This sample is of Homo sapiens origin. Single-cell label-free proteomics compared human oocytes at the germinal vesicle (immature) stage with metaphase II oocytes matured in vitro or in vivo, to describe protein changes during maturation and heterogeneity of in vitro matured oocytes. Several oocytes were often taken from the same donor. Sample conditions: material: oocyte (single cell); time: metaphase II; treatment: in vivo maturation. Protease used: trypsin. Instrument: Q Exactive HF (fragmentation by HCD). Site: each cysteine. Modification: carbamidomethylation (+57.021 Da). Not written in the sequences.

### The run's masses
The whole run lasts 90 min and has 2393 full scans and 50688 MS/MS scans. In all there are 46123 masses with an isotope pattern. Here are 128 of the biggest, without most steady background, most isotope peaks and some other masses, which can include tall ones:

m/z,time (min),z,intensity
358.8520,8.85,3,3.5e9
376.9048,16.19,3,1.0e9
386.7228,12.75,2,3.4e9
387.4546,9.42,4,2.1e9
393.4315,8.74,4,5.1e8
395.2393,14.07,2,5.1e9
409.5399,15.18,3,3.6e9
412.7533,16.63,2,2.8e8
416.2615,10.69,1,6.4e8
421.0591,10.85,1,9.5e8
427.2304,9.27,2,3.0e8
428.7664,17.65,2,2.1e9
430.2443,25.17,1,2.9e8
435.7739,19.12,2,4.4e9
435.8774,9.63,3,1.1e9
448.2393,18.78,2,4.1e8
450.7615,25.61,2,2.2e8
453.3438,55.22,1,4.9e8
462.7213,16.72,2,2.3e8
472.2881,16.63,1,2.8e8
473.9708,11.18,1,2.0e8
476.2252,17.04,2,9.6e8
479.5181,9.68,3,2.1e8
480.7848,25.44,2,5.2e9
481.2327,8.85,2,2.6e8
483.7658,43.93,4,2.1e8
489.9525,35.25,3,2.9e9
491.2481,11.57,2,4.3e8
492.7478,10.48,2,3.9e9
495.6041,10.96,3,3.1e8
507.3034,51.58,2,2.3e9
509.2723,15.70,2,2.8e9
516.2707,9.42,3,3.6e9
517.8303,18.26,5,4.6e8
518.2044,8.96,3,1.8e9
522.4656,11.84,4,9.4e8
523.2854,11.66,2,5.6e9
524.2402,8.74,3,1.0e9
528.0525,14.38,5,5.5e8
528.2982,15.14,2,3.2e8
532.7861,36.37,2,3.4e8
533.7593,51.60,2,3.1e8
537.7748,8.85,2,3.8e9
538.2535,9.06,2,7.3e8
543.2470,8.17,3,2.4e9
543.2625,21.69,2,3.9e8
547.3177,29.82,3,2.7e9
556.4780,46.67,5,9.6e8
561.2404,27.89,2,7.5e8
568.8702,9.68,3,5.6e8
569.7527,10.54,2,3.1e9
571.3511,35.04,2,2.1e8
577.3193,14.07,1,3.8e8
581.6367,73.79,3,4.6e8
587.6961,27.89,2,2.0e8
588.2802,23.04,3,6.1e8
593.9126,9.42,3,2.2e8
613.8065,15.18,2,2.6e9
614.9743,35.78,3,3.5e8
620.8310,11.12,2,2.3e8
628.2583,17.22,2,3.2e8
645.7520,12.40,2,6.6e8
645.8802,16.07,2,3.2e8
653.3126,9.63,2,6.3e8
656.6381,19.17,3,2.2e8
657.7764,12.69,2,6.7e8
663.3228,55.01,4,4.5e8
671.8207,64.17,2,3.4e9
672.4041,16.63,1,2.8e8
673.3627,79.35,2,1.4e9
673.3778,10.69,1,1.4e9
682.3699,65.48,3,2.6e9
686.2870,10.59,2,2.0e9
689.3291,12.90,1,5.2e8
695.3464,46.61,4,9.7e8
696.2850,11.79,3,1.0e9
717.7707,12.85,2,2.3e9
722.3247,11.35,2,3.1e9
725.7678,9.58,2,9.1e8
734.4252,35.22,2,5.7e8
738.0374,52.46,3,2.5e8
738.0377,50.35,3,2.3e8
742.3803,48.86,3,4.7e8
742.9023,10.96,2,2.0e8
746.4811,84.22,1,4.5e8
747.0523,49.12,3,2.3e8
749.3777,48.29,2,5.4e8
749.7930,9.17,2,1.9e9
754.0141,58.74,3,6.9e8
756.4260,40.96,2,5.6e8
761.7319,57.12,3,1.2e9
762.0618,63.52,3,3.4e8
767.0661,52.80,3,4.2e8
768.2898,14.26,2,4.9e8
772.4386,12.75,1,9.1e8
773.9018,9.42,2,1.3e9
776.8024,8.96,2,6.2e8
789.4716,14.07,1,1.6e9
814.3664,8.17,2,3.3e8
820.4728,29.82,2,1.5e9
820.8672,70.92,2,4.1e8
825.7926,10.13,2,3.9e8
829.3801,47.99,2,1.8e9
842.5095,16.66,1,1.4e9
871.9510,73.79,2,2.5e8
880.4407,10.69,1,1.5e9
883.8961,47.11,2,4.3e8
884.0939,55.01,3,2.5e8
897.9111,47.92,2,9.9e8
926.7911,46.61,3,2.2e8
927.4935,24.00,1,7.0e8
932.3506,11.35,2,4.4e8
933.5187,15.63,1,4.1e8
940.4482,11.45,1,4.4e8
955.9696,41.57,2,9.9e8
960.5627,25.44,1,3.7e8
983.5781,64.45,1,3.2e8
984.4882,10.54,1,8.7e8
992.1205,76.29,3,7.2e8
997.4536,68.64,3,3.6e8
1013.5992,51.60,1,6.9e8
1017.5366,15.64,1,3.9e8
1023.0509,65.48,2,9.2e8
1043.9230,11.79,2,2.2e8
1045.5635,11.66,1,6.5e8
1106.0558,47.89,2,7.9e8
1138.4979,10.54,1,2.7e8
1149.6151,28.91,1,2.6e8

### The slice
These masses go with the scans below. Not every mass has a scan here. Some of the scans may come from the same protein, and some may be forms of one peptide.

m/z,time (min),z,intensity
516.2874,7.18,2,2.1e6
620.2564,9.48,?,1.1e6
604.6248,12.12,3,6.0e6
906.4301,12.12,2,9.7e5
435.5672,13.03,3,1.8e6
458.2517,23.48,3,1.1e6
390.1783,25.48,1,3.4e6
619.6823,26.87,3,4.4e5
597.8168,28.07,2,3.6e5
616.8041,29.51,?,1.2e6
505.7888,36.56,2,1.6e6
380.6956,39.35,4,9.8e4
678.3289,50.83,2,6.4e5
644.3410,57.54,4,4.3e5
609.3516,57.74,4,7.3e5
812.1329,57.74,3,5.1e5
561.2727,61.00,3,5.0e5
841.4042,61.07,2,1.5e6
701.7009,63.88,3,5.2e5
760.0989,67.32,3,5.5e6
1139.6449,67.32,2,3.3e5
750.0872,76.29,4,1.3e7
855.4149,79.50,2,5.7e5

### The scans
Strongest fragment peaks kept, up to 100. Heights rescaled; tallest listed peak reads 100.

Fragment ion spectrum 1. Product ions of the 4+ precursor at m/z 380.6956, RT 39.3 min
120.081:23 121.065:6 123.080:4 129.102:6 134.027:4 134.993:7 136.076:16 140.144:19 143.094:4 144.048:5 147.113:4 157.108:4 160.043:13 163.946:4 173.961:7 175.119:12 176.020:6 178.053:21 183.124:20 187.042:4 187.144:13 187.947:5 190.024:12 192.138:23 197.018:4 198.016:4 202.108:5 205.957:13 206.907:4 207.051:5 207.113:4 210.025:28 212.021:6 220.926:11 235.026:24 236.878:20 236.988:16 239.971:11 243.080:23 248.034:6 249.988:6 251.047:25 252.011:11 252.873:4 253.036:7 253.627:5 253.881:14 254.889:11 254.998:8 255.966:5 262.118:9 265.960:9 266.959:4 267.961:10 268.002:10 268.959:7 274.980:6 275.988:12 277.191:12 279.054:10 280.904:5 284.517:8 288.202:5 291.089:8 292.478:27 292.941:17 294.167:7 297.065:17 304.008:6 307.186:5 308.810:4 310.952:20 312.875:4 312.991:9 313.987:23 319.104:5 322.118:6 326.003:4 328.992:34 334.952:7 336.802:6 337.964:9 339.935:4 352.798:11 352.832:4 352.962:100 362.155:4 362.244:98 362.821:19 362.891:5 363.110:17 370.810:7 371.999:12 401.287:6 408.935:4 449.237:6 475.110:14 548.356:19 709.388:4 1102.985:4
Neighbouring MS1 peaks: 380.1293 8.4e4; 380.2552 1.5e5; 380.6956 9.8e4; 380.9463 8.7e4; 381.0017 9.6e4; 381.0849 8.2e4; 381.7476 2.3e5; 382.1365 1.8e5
Marked peaks: 120.081 imm(F), 136.076 imm(Y), 157.108 y1-H2O, 175.119 y1, 262.118 b2, 294.167 y2-H2O, 449.237 y3, 709.388 y5
Best hit: FNFPAAYFIHHR
Probability: 90%
Source protein: Kinase suppressor of Ras 1 (KSR1, Q8IVT5)

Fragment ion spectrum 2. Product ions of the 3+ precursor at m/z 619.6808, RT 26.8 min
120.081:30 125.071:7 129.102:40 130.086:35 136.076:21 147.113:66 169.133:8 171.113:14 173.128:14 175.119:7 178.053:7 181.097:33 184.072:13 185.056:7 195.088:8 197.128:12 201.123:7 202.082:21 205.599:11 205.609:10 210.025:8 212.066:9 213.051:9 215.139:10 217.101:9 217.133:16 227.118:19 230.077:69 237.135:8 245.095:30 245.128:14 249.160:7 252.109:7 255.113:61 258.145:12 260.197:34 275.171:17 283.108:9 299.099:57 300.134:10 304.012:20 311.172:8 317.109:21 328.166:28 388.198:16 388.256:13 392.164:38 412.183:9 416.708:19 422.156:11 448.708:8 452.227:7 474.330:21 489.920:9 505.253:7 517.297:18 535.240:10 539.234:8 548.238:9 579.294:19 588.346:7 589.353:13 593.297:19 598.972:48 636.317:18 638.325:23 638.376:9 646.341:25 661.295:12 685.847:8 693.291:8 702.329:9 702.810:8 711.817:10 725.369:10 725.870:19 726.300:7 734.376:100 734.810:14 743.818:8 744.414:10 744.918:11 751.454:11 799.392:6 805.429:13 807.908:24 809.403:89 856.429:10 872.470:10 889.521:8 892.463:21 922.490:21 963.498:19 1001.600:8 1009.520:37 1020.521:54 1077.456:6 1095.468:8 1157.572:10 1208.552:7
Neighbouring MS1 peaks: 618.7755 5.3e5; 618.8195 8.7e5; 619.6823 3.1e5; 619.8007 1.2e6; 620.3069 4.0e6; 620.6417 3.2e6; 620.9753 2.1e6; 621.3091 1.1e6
Marked peaks: 136.076 imm(Y), 171.113 b2, 175.119 y1, 311.172 y6-NH3²⁺, 638.376 y6, 744.414 y13²⁺, 744.918 y13²⁺ iso1, 751.454 y7, 856.429 b8, 872.470 y16²⁺, 1001.600 y9
Best hit: LGAQSVYHLHIHVLGGR
Probability: 90%
Source protein: Adenosine 5'-monophosphoramidase HINT2 (HINT2, Q9BX68)
Likely also present: M(+15.99)PFPVNHGASSEDTLLK, charge 3, m/z 620.31; its peaks: 147.113 y1, 245.095 b2, 260.197 y2, 392.164 b3, 474.330 y4, 589.353 y5, 702.329 b6, 805.429 y7, 892.463 y8, 963.498 y9, 1020.521 y10, 1157.572 y11

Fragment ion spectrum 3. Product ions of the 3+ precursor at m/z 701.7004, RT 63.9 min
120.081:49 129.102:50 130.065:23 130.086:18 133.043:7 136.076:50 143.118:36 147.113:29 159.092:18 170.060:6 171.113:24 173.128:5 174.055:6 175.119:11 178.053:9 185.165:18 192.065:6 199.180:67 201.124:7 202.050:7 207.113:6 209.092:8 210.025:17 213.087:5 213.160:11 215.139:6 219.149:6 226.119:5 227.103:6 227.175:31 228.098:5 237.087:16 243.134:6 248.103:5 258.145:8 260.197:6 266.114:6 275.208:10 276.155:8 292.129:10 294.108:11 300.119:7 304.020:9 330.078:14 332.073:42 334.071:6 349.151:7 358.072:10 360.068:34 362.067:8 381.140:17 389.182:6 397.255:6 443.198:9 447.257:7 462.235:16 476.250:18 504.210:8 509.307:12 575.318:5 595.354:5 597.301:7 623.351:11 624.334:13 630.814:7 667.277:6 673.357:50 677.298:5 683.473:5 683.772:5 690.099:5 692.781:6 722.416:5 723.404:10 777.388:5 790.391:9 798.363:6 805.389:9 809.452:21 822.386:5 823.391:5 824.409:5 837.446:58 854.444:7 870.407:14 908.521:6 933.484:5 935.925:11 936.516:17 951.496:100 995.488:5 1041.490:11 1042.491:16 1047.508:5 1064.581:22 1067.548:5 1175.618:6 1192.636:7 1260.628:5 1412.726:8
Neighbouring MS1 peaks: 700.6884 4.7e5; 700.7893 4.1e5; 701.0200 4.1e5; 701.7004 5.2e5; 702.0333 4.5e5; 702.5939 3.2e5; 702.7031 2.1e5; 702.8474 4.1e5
Marked peaks: none
Best hit: unassigned

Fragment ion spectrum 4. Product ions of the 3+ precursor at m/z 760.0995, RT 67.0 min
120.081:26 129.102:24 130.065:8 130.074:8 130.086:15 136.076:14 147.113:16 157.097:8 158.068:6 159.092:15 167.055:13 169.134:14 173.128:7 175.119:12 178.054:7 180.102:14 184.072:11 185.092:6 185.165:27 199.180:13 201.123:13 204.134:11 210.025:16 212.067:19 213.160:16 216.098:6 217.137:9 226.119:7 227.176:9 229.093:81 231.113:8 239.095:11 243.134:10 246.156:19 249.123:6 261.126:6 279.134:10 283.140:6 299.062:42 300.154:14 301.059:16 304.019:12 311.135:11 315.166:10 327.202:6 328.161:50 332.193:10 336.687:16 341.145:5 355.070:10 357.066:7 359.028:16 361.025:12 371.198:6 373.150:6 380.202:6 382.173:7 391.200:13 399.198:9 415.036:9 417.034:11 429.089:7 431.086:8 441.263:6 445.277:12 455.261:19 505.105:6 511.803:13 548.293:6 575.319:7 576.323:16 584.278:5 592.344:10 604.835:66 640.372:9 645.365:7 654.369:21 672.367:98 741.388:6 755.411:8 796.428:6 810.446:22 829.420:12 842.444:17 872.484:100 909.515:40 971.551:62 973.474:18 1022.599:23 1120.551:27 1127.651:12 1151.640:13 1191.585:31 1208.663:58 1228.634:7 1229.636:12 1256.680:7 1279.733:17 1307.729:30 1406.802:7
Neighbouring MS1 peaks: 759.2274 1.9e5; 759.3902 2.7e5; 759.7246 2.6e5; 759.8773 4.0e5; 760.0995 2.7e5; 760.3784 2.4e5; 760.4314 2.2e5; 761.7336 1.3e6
Marked peaks: 129.102 internal GV-CO, 157.097 internal GV, 173.128 internal LS-CO, 175.119 y1, 185.092 internal SP, 185.165 internal VL-CO, 199.180 a2, 201.123 internal LS, 213.160 internal VL, 226.119 internal PQ, 227.176 b2, 243.134 internal LE, 246.156 y2, 300.154 internal LEG, 336.687 y6²⁺, 341.145 internal PQD, 371.198 y7-H2O²⁺, 380.202 y7²⁺, 455.261 b8²⁺, 511.803 b9²⁺, 575.319 y5, 576.323 b10²⁺, 604.835 b11²⁺, 645.365 b12-H2O²⁺, 654.369 b12²⁺, 672.367 y6, 741.388 y7-H2O, 810.446 b7, 872.484 y8, 909.515 b8, 971.551 y9, 1022.599 b9, 1127.651 y11, 1151.640 b10, 1208.663 b11, 1256.680 y12, 1279.733 a12, 1307.729 b12, 1406.802 b13
Best hit: LLSRPQDVLEGVVLSPSLEAR
Probability: 99%
Source protein: ATPase family AAA domain-containing protein 3C (ATAD3C, Q5T2N8) (or a close relative)

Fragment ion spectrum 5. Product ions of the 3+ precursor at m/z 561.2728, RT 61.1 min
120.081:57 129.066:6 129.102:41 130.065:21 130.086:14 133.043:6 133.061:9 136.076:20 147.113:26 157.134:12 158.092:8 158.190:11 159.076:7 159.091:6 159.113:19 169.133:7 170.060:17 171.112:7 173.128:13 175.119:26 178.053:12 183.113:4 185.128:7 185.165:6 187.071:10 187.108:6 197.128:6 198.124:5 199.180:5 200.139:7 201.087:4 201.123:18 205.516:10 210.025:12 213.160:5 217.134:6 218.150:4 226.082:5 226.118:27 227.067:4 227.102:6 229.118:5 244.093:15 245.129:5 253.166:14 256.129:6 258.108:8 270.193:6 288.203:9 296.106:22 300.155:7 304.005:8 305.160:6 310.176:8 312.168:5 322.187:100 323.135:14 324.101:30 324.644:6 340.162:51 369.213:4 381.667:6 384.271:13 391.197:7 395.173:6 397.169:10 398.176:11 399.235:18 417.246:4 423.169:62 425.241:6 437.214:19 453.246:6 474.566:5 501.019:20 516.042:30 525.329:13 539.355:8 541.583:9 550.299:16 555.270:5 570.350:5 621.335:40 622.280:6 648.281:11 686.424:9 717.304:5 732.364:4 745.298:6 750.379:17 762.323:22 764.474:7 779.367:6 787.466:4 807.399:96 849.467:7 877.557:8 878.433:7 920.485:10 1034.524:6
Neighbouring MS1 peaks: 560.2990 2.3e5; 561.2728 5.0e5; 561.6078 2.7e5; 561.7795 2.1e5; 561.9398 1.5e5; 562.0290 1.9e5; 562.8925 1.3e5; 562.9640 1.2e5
Marked peaks: 120.081 imm(F), 133.043 a1, 136.076 imm(Y), 157.134 internal AL-CO, 158.092 y1-NH3, 159.076 internal GE-CO, 169.133 internal VP-CO, 171.112 internal LG, 175.119 y1, 185.128 internal AL, 187.071 internal GE, 197.128 internal VP, 198.124 internal PQ-CO, 201.087 internal EA, 201.123 internal LD-CO, 226.118 internal PQ, 229.118 internal LD, 258.108 internal GEA, 296.106 a2, 300.155 internal LGE, 305.160 y2-NH3, 322.187 y2, 324.101 b2, 340.162 internal PQN, 395.173 a3, 423.169 b3, 437.214 y3, 453.246 internal PQNL, 550.299 y4, 555.270 parent-H2O³⁺, 621.335 y5, 648.281 b5, 732.364 y6-H2O, 745.298 b6-NH3, 750.379 y6, 762.323 b6, 807.399 y7, 920.485 y8, 1034.524 y9
Best hit: CYVPQNLGEALDFR
Probability: 99%
Source protein: Actin-like protein 8 (ACTL8, Q9H568)

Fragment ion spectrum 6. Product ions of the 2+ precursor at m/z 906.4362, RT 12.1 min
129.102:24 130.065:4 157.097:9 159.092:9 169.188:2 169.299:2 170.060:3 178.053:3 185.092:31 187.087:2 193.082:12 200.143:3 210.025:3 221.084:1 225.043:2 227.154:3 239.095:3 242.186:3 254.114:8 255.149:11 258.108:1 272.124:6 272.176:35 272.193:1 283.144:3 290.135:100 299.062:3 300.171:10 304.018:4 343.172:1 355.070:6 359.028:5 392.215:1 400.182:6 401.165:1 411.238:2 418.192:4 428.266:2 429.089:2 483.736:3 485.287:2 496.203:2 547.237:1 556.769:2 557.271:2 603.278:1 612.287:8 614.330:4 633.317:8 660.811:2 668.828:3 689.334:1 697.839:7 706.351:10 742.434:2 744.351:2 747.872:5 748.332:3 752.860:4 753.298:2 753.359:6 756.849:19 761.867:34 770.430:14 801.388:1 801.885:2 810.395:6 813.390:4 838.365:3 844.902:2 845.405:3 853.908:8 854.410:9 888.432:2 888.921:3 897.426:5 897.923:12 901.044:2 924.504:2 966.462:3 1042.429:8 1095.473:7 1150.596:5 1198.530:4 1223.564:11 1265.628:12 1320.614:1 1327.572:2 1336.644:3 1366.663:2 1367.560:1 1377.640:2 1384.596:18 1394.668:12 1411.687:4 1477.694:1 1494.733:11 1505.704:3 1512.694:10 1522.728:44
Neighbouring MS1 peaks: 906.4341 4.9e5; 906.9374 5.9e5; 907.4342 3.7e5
Marked peaks: 157.097 internal PS-CO, 159.092 imm(W), 185.092 internal PS, 193.082 y2, 242.186 internal LK, 258.108 internal EQ, 272.124 y3-H2O, 272.176 a2, 290.135 y3, 300.171 b2, 343.172 internal GER, 400.182 y4-H2O, 401.165 y4-NH3, 411.238 b3-NH3, 418.192 y4, 428.266 b3, 485.287 b4, 496.203 internal PGPED, 547.237 y5, 614.330 b5, 633.317 b11²⁺, 697.839 b12²⁺, 742.434 a6, 748.332 y14-NH3²⁺, 752.860 b13-H2O²⁺, 753.359 b13-NH3²⁺, 756.849 y14²⁺, 761.867 b13²⁺, 770.430 b6, 801.388 b14-H2O²⁺, 801.885 b14-NH3²⁺, 810.395 b14²⁺, 813.390 y15²⁺, 844.902 b15-H2O²⁺, 845.405 b15-H2O²⁺ iso1, 853.908 b15²⁺, 854.410 b15²⁺ iso1, 897.426 parent-H2O²⁺, 897.923 parent-NH3²⁺, 924.504 b8, 1042.429 y10, 1150.596 b10, 1198.530 y11, 1265.628 b11, 1327.572 y12, 1367.560 y13-NH3, 1377.640 b12-NH3, 1384.596 y13, 1394.668 b12, 1494.733 a13, 1505.704 b13-NH3, 1512.694 y14, 1522.728 b13
Best hit: WLKGERPGPEDEQPSS
Probability: 99%
Source protein: ATPase family AAA domain-containing protein 3C (ATAD3C, Q5T2N8)

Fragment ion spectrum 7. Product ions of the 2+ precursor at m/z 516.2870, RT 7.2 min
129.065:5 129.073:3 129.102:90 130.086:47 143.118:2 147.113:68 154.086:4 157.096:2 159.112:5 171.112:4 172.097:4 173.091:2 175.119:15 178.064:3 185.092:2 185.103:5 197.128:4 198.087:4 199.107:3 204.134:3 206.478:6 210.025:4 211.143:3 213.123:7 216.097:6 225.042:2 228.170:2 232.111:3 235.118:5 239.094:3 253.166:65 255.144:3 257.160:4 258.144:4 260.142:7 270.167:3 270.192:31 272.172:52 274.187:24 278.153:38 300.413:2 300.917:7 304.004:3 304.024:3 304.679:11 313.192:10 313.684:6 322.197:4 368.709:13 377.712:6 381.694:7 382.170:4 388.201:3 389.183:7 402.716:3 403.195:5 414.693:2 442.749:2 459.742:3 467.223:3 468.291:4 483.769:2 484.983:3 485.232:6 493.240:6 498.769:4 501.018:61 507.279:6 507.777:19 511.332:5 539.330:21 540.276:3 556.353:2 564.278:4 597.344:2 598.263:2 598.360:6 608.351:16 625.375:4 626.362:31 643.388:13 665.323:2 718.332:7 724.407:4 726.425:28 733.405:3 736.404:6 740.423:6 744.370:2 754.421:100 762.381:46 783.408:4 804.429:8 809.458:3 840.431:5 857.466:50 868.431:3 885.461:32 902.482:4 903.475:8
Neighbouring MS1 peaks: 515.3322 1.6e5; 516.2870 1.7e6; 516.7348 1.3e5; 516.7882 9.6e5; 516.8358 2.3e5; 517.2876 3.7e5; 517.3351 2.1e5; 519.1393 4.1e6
Marked peaks: 175.119 y1, 253.166 b2-NH3, 270.192 b2, 381.694 y6²⁺, 459.742 y7²⁺, 467.223 y3, 468.291 b4, 507.279 parent-H2O²⁺, 507.777 parent-NH3²⁺, 564.278 y4, 665.323 y5, 744.370 y6-H2O, 762.381 y6, 840.431 b7-NH3, 857.466 b7
Best hit: LRPTPEYR
Probability: 98%
Source protein: Titin (TTN, Q8WZ42)

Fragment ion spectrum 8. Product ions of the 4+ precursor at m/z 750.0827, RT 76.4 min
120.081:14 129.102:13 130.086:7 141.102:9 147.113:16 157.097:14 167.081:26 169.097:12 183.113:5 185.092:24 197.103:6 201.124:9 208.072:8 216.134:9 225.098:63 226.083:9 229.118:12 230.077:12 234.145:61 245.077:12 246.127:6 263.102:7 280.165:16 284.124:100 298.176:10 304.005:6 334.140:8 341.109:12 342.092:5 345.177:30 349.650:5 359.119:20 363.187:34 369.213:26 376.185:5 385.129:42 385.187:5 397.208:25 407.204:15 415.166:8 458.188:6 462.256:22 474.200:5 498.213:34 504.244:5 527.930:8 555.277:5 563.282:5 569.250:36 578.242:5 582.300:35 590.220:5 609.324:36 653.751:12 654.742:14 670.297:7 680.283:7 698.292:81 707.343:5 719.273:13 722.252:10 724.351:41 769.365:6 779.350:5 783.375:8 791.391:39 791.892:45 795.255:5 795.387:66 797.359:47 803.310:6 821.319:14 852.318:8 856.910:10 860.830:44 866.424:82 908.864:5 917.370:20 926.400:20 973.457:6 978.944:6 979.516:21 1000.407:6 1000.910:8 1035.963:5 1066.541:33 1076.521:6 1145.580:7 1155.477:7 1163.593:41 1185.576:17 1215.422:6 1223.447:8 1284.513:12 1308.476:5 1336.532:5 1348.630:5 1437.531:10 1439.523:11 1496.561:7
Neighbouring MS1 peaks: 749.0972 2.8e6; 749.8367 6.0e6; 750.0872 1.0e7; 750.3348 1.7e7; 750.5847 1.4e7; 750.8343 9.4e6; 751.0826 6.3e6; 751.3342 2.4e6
Marked peaks: 120.081 imm(F), 129.102 y1-H2O, 130.086 y1-NH3, 147.113 y1, 216.134 y2-H2O, 234.145 y2, 245.077 b2, 345.177 y3-H2O, 363.187 y3
Best hit: EDATKGKFAFTTEDYDMFEVCFESK isolated at M+2
Probability: 90%
Source protein: Transmembrane emp24 domain-containing protein 10 (TMED10, P49755)

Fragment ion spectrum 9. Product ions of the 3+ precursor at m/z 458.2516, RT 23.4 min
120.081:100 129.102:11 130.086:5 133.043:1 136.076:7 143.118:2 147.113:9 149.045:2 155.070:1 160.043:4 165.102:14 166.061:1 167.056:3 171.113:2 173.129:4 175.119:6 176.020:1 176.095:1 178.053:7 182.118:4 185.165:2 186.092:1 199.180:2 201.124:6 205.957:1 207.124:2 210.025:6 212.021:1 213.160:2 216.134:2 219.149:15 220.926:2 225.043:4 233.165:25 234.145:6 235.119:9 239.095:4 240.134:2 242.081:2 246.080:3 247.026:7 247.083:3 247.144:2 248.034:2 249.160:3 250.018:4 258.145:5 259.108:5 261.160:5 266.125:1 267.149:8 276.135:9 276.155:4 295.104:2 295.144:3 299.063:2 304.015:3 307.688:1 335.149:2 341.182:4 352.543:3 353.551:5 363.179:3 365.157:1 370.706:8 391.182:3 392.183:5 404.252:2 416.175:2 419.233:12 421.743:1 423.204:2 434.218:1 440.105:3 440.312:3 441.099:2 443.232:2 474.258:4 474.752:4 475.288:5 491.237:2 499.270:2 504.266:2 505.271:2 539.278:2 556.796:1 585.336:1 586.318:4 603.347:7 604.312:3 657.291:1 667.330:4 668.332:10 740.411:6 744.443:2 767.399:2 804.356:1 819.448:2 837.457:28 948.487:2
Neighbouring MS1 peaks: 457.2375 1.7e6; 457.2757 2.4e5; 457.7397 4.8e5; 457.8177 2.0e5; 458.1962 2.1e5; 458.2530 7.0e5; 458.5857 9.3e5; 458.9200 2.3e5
Marked peaks: 120.081 imm(F), 129.102 y1-H2O, 130.086 y1-NH3, 143.118 internal GL-CO, 147.113 y1, 171.113 internal GL, 173.129 internal LS-CO, 201.124 internal LS, 207.124 internal PH-CO, 216.134 y2-H2O, 233.165 a2, 234.145 y2, 235.119 internal PH, 240.134 internal GLS-H2O, 258.145 internal GLS, 261.160 b2, 266.125 internal HQ, 267.149 internal FF-CO, 276.135 internal FQ, 295.144 internal FF, 363.179 internal QPH, 370.706 y7²⁺, 404.252 y4, 419.233 y8²⁺, 423.204 internal FFQ, 434.218 internal PHQA, 474.258 y9-H2O²⁺, 474.752 y9-NH3²⁺, 475.288 y5, 491.237 internal QPHQ, 556.796 y10²⁺, 585.336 y6-H2O, 586.318 y6-NH3, 603.347 y6, 740.411 y7, 819.448 y8-H2O, 837.457 y8, 948.487 y9-NH3
Best hit: LFFQPHQAGLSK
Probability: 99%
Source protein: Ubiquitin-like modifier-activating enzyme 5 (UBA5, Q9GZZ9)

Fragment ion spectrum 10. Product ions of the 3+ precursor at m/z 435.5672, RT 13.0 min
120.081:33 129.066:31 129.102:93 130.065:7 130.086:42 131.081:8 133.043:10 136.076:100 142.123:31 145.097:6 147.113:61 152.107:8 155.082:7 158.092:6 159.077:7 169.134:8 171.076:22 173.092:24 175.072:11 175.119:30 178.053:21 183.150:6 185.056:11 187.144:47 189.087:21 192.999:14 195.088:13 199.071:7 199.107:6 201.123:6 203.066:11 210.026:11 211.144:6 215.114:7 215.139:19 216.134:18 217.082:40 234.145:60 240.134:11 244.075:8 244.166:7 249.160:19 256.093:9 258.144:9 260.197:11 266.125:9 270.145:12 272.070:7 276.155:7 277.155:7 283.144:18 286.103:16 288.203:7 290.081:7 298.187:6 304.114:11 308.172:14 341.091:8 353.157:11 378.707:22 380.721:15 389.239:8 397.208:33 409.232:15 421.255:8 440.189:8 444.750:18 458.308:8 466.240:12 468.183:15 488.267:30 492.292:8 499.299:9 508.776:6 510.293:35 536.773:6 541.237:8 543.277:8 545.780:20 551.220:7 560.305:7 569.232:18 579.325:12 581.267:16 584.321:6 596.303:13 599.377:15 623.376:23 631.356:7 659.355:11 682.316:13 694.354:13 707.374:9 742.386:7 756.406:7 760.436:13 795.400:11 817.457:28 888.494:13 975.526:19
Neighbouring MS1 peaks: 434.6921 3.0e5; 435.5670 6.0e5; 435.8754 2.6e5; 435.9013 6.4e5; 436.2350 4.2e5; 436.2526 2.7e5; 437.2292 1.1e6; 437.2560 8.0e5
Marked peaks: 129.102 y1-H2O, 130.086 y1-NH3, 136.076 imm(Y), 147.113 y1, 187.144 a2, 199.107 y3²⁺, 215.139 b2, 216.134 y2-H2O, 234.145 y2, 266.125 internal AGH, 286.103 internal TDS-H2O, 304.114 internal TDS, 308.172 internal GHI, 353.157 internal SAGH, 380.721 y6²⁺, 397.208 y3, 409.232 y7²⁺, 421.255 internal GHIL, 444.750 y8²⁺, 488.267 y9²⁺, 510.293 y4, 536.773 y10-H2O²⁺, 545.780 y10²⁺, 596.303 y11²⁺, 623.376 y5, 682.316 b7, 760.436 y6, 795.400 b8, 817.457 y7, 888.494 y8, 975.526 y9
Best hit: ITDSAGHILYSK
Probability: 99%
Source protein: Transmembrane emp24 domain-containing protein 10 (TMED10, P49755)

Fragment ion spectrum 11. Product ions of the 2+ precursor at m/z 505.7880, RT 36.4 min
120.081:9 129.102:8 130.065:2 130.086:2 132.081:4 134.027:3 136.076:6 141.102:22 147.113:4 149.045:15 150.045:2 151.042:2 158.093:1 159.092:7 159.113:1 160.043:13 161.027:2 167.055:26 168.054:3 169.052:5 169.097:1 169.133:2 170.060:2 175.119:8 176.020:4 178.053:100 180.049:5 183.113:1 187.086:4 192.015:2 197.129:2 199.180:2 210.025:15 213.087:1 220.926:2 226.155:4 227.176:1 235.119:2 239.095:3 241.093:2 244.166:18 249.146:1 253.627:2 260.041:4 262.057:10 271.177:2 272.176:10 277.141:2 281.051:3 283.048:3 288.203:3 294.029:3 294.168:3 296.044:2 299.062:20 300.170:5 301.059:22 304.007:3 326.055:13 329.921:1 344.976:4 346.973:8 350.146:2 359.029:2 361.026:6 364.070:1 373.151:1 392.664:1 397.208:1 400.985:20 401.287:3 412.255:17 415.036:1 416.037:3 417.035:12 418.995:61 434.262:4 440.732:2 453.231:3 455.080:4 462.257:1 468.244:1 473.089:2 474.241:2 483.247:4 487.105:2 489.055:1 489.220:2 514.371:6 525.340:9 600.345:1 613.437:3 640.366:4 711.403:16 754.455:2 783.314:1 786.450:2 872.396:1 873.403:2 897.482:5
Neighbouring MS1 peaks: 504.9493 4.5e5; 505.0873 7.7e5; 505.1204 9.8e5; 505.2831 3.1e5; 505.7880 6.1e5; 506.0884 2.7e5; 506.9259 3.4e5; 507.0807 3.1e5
Marked peaks: 129.102 y1-H2O, 130.086 y1-NH3, 147.113 y1, 159.092 imm(W), 226.155 y2-H2O, 244.166 y2, 272.176 a2, 300.170 b2, 412.255 y4, 440.732 y8-NH3²⁺, 525.340 y5, 640.366 y6, 711.403 y7, 897.482 y8
Best hit: IWADIPAPK
Probability: 90%
Source protein: Alpha-aminoadipic semialdehyde dehydrogenase (ALDH7A1, P49419)

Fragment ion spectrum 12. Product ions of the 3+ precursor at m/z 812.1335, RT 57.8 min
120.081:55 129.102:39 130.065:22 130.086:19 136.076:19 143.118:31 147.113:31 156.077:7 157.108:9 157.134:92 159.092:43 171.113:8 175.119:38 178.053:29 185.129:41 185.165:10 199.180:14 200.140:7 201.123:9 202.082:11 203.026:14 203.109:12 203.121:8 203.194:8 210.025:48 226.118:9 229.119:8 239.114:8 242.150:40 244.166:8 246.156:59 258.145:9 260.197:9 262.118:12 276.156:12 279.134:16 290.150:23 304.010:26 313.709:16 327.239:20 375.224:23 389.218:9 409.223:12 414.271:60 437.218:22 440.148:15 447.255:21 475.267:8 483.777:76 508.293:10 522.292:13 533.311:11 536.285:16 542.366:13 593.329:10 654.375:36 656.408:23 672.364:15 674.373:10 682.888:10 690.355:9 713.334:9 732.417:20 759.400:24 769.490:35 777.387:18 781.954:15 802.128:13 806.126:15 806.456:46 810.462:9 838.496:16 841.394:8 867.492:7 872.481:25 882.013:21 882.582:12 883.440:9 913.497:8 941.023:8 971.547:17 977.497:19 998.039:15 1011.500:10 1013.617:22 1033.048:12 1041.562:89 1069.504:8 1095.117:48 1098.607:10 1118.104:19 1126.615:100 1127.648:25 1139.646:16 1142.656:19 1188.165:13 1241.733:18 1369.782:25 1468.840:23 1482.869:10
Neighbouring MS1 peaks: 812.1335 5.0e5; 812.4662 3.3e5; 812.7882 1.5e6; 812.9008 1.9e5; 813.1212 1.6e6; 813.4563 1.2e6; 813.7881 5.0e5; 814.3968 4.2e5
Compared with scan 4, the neutral mass is about 156.10 Da heavier. Shared peaks include scan 4's y1, y2, y6, y8, y9 and y11. Moved by the same mass, divided by the ion's charge: that scan's b8²⁺ to 533.311 (b9²⁺ here), b10²⁺ to 654.375 (b11²⁺ here), b11²⁺ to 682.888 (b12²⁺ here), b12²⁺ to 732.417 (b13²⁺ here).
Marked peaks: 157.108 y1-H2O, 175.119 y1, 246.156 y2, 313.709 b5²⁺, 475.267 b8-NH3²⁺, 483.777 b8²⁺, 533.311 b9²⁺, 654.375 b11²⁺, 672.364 y6, 674.373 b12-NH3²⁺, 682.888 b12²⁺, 732.417 b13²⁺, 759.400 y7, 781.954 b14²⁺, 806.126 parent-H2O³⁺, 806.456 parent-NH3³⁺, 838.496 b15²⁺, 872.481 y8, 882.013 b16²⁺, 971.547 y9, 1095.117 b20²⁺, 1127.648 y11, 1139.646 y21²⁺, 1468.840 y14
Best hit: RLLSRPQDVLEGVVLSPSLEAR
Probability: 99%
Source protein: ATPase family AAA domain-containing protein 3C (ATAD3C, Q5T2N8) (or a close relative)

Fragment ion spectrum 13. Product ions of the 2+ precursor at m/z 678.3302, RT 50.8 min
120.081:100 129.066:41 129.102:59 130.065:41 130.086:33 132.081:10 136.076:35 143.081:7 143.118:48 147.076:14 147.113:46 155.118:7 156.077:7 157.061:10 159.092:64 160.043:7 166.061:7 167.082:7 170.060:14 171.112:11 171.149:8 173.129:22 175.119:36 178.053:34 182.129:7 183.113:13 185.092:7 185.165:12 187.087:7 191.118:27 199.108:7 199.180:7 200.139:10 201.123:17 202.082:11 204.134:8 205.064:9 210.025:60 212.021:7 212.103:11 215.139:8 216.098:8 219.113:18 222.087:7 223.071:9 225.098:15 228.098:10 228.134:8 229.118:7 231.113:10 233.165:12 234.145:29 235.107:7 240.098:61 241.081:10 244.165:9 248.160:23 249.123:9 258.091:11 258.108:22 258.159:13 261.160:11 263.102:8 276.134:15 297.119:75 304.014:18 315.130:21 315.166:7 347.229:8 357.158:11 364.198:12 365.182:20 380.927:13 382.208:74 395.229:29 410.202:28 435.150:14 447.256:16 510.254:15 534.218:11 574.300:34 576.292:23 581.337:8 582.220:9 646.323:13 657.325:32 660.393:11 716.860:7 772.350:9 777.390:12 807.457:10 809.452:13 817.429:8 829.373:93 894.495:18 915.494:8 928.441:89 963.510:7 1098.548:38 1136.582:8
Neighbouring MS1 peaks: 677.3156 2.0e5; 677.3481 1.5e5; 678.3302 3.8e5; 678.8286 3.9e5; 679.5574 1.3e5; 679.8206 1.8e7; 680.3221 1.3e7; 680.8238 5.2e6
Marked peaks: 120.081 imm(F), 129.102 y1-H2O, 130.086 y1-NH3, 147.113 y1, 240.098 b2-H2O, 241.081 b2-NH3, 248.160 y2, 258.108 b2, 297.119 b3-H2O, 315.130 b3, 395.229 y3, 410.202 b4-H2O, 435.150 internal GDFD, 510.254 y4, 657.325 y5, 772.350 y6, 829.373 y7, 928.441 y8, 1098.548 y10
Best hit: EQGIVGDFDFTK
Probability: 99%
Source protein: Serine/threonine-protein kinase 31 (STK31, Q9BXU1)

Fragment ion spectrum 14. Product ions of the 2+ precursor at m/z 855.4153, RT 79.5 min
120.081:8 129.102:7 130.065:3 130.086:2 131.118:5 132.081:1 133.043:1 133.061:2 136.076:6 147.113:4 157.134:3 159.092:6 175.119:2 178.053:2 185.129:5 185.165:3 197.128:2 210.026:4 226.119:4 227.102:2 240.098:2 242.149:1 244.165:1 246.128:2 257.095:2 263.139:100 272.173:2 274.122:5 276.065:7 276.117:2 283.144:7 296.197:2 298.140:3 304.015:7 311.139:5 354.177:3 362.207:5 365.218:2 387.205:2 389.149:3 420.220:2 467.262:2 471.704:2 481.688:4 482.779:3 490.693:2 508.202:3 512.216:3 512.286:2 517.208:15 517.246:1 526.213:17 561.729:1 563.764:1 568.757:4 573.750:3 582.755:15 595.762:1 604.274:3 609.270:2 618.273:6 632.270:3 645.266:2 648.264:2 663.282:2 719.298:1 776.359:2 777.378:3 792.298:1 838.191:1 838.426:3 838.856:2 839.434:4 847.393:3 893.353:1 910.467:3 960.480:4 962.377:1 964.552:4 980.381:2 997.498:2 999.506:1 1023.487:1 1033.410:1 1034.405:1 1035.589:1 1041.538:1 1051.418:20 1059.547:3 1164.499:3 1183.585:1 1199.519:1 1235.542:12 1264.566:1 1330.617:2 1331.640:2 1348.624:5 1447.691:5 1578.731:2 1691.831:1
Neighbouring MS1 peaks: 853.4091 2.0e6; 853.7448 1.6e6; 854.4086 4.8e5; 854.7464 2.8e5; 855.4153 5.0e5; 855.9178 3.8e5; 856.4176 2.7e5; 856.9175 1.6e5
Marked peaks: 120.081 imm(F), 133.043 imm(C(cam)), 157.134 internal AL-CO, 185.129 internal AL, 197.128 internal VP, 246.128 internal CI-CO, 263.139 y2, 274.122 internal CI, 276.065 b2, 362.207 y3, 389.149 b3, 481.688 b8-H2O²⁺, 490.693 b8²⁺, 517.208 b9-H2O²⁺, 517.246 b4, 526.213 b9²⁺, 573.750 b10-H2O²⁺, 582.755 b10²⁺, 604.274 a5, 609.270 b11-H2O²⁺, 618.273 b11²⁺, 632.270 b5, 792.298 b6, 893.353 b7, 962.377 b8-H2O, 980.381 b8, 1033.410 b9-H2O, 1034.405 b9-H2O iso1, 1051.418 b9, 1164.499 b10, 1235.542 b11, 1330.617 b12-H2O, 1348.624 b12, 1447.691 b13
Best hit: DCIKDCTSALALVPF
Probability: 99%
Source protein: Mitochondrial import receptor subunit TOM34 (TOMM34, Q15785)

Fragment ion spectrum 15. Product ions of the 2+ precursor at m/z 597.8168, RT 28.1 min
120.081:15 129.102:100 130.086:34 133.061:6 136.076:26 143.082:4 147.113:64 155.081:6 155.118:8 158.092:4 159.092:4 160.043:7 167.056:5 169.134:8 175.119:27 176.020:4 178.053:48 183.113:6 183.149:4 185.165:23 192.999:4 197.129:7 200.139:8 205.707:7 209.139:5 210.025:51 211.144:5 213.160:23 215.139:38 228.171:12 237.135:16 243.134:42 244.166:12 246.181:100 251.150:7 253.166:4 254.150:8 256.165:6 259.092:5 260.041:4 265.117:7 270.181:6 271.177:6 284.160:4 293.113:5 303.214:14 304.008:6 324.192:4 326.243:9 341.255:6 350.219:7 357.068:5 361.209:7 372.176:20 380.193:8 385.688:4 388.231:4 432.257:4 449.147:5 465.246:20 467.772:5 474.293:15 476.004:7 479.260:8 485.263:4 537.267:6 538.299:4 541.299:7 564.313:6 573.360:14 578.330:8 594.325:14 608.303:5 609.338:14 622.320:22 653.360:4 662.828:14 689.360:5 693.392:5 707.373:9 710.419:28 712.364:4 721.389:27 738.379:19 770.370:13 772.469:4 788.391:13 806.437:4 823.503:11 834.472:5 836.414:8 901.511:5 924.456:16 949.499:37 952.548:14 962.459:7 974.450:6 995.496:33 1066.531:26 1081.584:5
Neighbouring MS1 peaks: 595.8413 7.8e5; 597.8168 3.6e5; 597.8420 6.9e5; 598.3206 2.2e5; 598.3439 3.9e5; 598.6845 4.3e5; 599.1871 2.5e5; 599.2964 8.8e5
Marked peaks: 136.076 imm(Y), 158.092 y1-NH3, 159.092 imm(W), 175.119 y1, 183.113 b2-NH3, 200.139 b2, 253.166 b3-H2O, 254.150 b3-NH3, 271.177 b3, 538.299 y4, 609.338 y5, 738.379 y6, 924.456 y7, 995.496 y8, 1066.531 y9
Best hit: KAAWEAYLSR
Probability: 90%
Source protein: Uridine 5'-monophosphate synthase (UMPS, P11172)

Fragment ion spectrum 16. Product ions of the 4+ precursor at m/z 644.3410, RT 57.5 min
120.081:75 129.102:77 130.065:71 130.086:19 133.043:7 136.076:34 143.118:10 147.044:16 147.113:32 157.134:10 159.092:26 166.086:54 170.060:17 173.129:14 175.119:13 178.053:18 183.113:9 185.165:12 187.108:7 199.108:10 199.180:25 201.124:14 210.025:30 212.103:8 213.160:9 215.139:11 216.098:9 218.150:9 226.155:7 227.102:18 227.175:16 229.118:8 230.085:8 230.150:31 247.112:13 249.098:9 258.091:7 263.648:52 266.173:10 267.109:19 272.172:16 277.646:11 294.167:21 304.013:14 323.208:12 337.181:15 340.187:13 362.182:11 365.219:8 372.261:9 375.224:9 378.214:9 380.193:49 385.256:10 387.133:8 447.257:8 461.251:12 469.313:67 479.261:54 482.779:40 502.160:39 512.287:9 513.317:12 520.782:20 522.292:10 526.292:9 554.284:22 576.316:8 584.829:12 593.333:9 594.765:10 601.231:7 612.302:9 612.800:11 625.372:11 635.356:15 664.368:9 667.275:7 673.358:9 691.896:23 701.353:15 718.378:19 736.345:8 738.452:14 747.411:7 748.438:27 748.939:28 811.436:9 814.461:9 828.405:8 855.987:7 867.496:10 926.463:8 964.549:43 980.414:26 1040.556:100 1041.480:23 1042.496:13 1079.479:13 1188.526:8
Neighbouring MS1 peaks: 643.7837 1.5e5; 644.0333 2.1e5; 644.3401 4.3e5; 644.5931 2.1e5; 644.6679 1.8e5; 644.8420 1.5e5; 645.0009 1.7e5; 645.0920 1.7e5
Marked peaks: 133.043 imm(C(cam)), 175.119 y1, 249.098 b2-H2O, 267.109 b2, 272.172 y2, 362.182 b3-H2O, 380.193 b3, 385.256 y3, 387.133 internal PCE, 461.251 b4-H2O, 479.261 b4, 502.160 internal PCED, 513.317 y4, 520.782 y9²⁺, 576.316 b5, 584.829 y10²⁺, 601.231 internal PCEDV, 635.356 y11²⁺, 691.896 y12²⁺, 736.345 b6, 748.438 y13²⁺, 748.939 y13²⁺ iso1, 814.461 y7, 980.414 b8, 1040.556 y9, 1079.479 b9
Best hit: EHLVPCEDVLLTKPEGIMQIPR
Probability: 99%
Source protein: Ovochymase-1 (OVCH1, Q7RTY7)

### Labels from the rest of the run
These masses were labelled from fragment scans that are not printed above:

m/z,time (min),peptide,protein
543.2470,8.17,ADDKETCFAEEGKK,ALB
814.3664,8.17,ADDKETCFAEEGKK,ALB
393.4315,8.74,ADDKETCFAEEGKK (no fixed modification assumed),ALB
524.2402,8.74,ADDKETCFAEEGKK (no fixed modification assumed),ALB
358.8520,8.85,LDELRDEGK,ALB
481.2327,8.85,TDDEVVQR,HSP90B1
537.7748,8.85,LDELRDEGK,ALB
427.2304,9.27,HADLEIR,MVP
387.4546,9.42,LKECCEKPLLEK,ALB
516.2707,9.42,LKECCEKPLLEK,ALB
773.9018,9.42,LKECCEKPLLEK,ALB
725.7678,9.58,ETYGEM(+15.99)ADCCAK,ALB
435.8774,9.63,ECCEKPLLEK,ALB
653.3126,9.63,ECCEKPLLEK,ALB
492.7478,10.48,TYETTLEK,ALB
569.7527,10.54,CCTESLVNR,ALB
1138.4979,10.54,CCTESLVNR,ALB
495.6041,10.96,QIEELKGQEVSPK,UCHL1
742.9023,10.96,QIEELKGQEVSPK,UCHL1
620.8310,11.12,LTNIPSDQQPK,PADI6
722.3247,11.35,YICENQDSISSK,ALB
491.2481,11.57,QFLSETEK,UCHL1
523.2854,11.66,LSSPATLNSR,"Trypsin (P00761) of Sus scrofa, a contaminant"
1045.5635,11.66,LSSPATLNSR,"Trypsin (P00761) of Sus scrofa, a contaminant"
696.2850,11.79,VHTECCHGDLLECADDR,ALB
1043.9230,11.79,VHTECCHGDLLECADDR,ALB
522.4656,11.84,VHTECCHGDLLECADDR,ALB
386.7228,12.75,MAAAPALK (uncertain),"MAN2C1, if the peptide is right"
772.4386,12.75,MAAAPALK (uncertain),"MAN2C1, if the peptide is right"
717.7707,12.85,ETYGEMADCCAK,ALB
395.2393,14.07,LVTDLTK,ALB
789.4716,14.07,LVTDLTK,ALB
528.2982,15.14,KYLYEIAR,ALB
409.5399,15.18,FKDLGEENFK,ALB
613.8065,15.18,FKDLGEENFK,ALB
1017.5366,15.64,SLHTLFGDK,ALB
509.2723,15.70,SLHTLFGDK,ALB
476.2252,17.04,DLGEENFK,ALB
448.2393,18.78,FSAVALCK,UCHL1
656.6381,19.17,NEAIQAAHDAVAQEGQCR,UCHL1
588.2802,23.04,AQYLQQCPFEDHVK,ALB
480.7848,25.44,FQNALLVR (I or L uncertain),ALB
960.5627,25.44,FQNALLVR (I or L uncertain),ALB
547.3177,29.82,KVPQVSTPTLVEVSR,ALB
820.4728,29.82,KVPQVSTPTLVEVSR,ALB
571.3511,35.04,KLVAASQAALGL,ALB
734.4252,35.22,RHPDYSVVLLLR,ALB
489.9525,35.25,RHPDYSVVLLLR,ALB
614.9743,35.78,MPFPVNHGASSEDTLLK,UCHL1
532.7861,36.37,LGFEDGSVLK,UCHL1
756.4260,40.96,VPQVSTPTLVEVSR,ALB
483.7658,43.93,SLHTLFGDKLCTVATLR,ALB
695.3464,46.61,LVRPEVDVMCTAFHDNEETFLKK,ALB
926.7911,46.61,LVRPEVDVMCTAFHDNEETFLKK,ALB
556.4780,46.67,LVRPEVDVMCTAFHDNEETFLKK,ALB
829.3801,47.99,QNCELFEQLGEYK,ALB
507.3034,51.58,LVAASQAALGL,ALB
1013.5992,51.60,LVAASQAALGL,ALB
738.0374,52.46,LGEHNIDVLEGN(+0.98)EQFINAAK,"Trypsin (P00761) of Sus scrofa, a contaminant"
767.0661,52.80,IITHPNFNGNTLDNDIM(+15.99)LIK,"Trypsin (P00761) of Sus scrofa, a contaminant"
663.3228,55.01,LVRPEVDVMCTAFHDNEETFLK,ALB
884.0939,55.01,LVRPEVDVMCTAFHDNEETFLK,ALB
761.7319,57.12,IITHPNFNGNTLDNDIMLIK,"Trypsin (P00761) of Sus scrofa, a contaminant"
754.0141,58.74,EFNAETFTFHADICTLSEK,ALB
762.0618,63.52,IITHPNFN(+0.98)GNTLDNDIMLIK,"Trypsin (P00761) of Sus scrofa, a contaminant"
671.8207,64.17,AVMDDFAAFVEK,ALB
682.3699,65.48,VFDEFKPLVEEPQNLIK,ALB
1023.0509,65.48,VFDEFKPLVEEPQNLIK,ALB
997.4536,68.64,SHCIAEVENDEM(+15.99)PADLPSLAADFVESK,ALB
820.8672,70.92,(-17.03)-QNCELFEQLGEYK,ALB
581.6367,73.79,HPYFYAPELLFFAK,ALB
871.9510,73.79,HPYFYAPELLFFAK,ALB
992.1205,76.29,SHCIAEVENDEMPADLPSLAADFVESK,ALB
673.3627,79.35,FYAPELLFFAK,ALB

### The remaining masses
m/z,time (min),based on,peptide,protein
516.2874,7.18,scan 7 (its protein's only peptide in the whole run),LRPTPEYR,TTN (rests on one peptide)
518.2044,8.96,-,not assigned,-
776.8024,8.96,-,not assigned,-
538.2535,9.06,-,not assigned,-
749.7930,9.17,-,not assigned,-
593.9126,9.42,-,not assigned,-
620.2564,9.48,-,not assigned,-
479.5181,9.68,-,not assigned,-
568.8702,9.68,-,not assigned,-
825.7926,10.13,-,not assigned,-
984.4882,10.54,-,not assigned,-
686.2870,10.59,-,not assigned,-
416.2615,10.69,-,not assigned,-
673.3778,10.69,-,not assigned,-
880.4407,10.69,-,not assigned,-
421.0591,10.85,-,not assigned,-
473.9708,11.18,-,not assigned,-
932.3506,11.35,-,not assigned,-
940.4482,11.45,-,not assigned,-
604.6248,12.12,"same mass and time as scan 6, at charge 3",WLKGERPGPEDEQPSS,ATAD3C
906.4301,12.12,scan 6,WLKGERPGPEDEQPSS,ATAD3C
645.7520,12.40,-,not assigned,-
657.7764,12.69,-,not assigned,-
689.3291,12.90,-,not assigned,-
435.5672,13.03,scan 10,ITDSAGHILYSK,TMED10
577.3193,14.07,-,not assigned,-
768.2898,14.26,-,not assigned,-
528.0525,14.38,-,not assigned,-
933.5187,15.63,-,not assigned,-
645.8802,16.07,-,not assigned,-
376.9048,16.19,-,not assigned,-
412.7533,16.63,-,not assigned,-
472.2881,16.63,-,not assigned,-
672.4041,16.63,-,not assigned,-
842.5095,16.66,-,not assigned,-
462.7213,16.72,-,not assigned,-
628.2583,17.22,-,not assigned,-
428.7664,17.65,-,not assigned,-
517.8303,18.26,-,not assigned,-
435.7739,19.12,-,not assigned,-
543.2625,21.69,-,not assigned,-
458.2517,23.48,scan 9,LFFQPHQAGLSK,UBA5
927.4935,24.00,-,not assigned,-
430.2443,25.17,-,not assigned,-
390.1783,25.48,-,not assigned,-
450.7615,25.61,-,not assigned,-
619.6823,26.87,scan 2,LGAQSVYHLHIHVLGGR,HINT2
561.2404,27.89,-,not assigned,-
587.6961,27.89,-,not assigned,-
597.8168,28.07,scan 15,KAAWEAYLSR,UMPS
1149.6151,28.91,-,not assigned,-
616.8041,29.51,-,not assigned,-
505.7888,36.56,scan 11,IWADIPAPK,ALDH7A1
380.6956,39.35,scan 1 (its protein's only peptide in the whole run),FNFPAAYFIHHR,KSR1 (rests on one peptide)
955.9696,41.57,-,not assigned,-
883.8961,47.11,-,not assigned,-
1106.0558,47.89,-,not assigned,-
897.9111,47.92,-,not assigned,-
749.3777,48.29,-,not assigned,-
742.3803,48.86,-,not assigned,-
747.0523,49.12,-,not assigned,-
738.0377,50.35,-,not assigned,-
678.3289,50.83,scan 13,EQGIVGDFDFTK,STK31
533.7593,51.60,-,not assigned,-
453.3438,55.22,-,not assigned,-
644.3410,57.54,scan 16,EHLVPCEDVLLTKPEGIMQIPR,OVCH1
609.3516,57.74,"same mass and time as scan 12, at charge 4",RLLSRPQDVLEGVVLSPSLEAR,ATAD3C (or a close relative)
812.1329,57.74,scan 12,RLLSRPQDVLEGVVLSPSLEAR,ATAD3C (or a close relative)
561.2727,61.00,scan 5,CYVPQNLGEALDFR,ACTL8
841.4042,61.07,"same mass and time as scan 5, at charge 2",CYVPQNLGEALDFR,ACTL8
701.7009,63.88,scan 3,not assigned,-
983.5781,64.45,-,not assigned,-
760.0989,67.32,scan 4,LLSRPQDVLEGVVLSPSLEAR,ATAD3C (or a close relative)
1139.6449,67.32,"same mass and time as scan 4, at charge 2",LLSRPQDVLEGVVLSPSLEAR,ATAD3C (or a close relative)
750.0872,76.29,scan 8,EDATKGKFAFTTEDYDMFEVCFESK isolated at M+2,TMED10
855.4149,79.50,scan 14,DCIKDCTSALALVPF,TOMM34
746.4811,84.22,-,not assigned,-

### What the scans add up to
- Scans 4, 6 and 12: 3 peptides of ATPase family AAA domain-containing protein 3C (ATAD3C, Q5T2N8). These scans cover residues 131-152 and 396-411 of its 411 residues. 2 of the peptides could also come from a close relative.
- Scans 8 and 10: 2 peptides of Transmembrane emp24 domain-containing protein 10 (TMED10, P49755). These scans cover residues 76-112 of its 219 residues.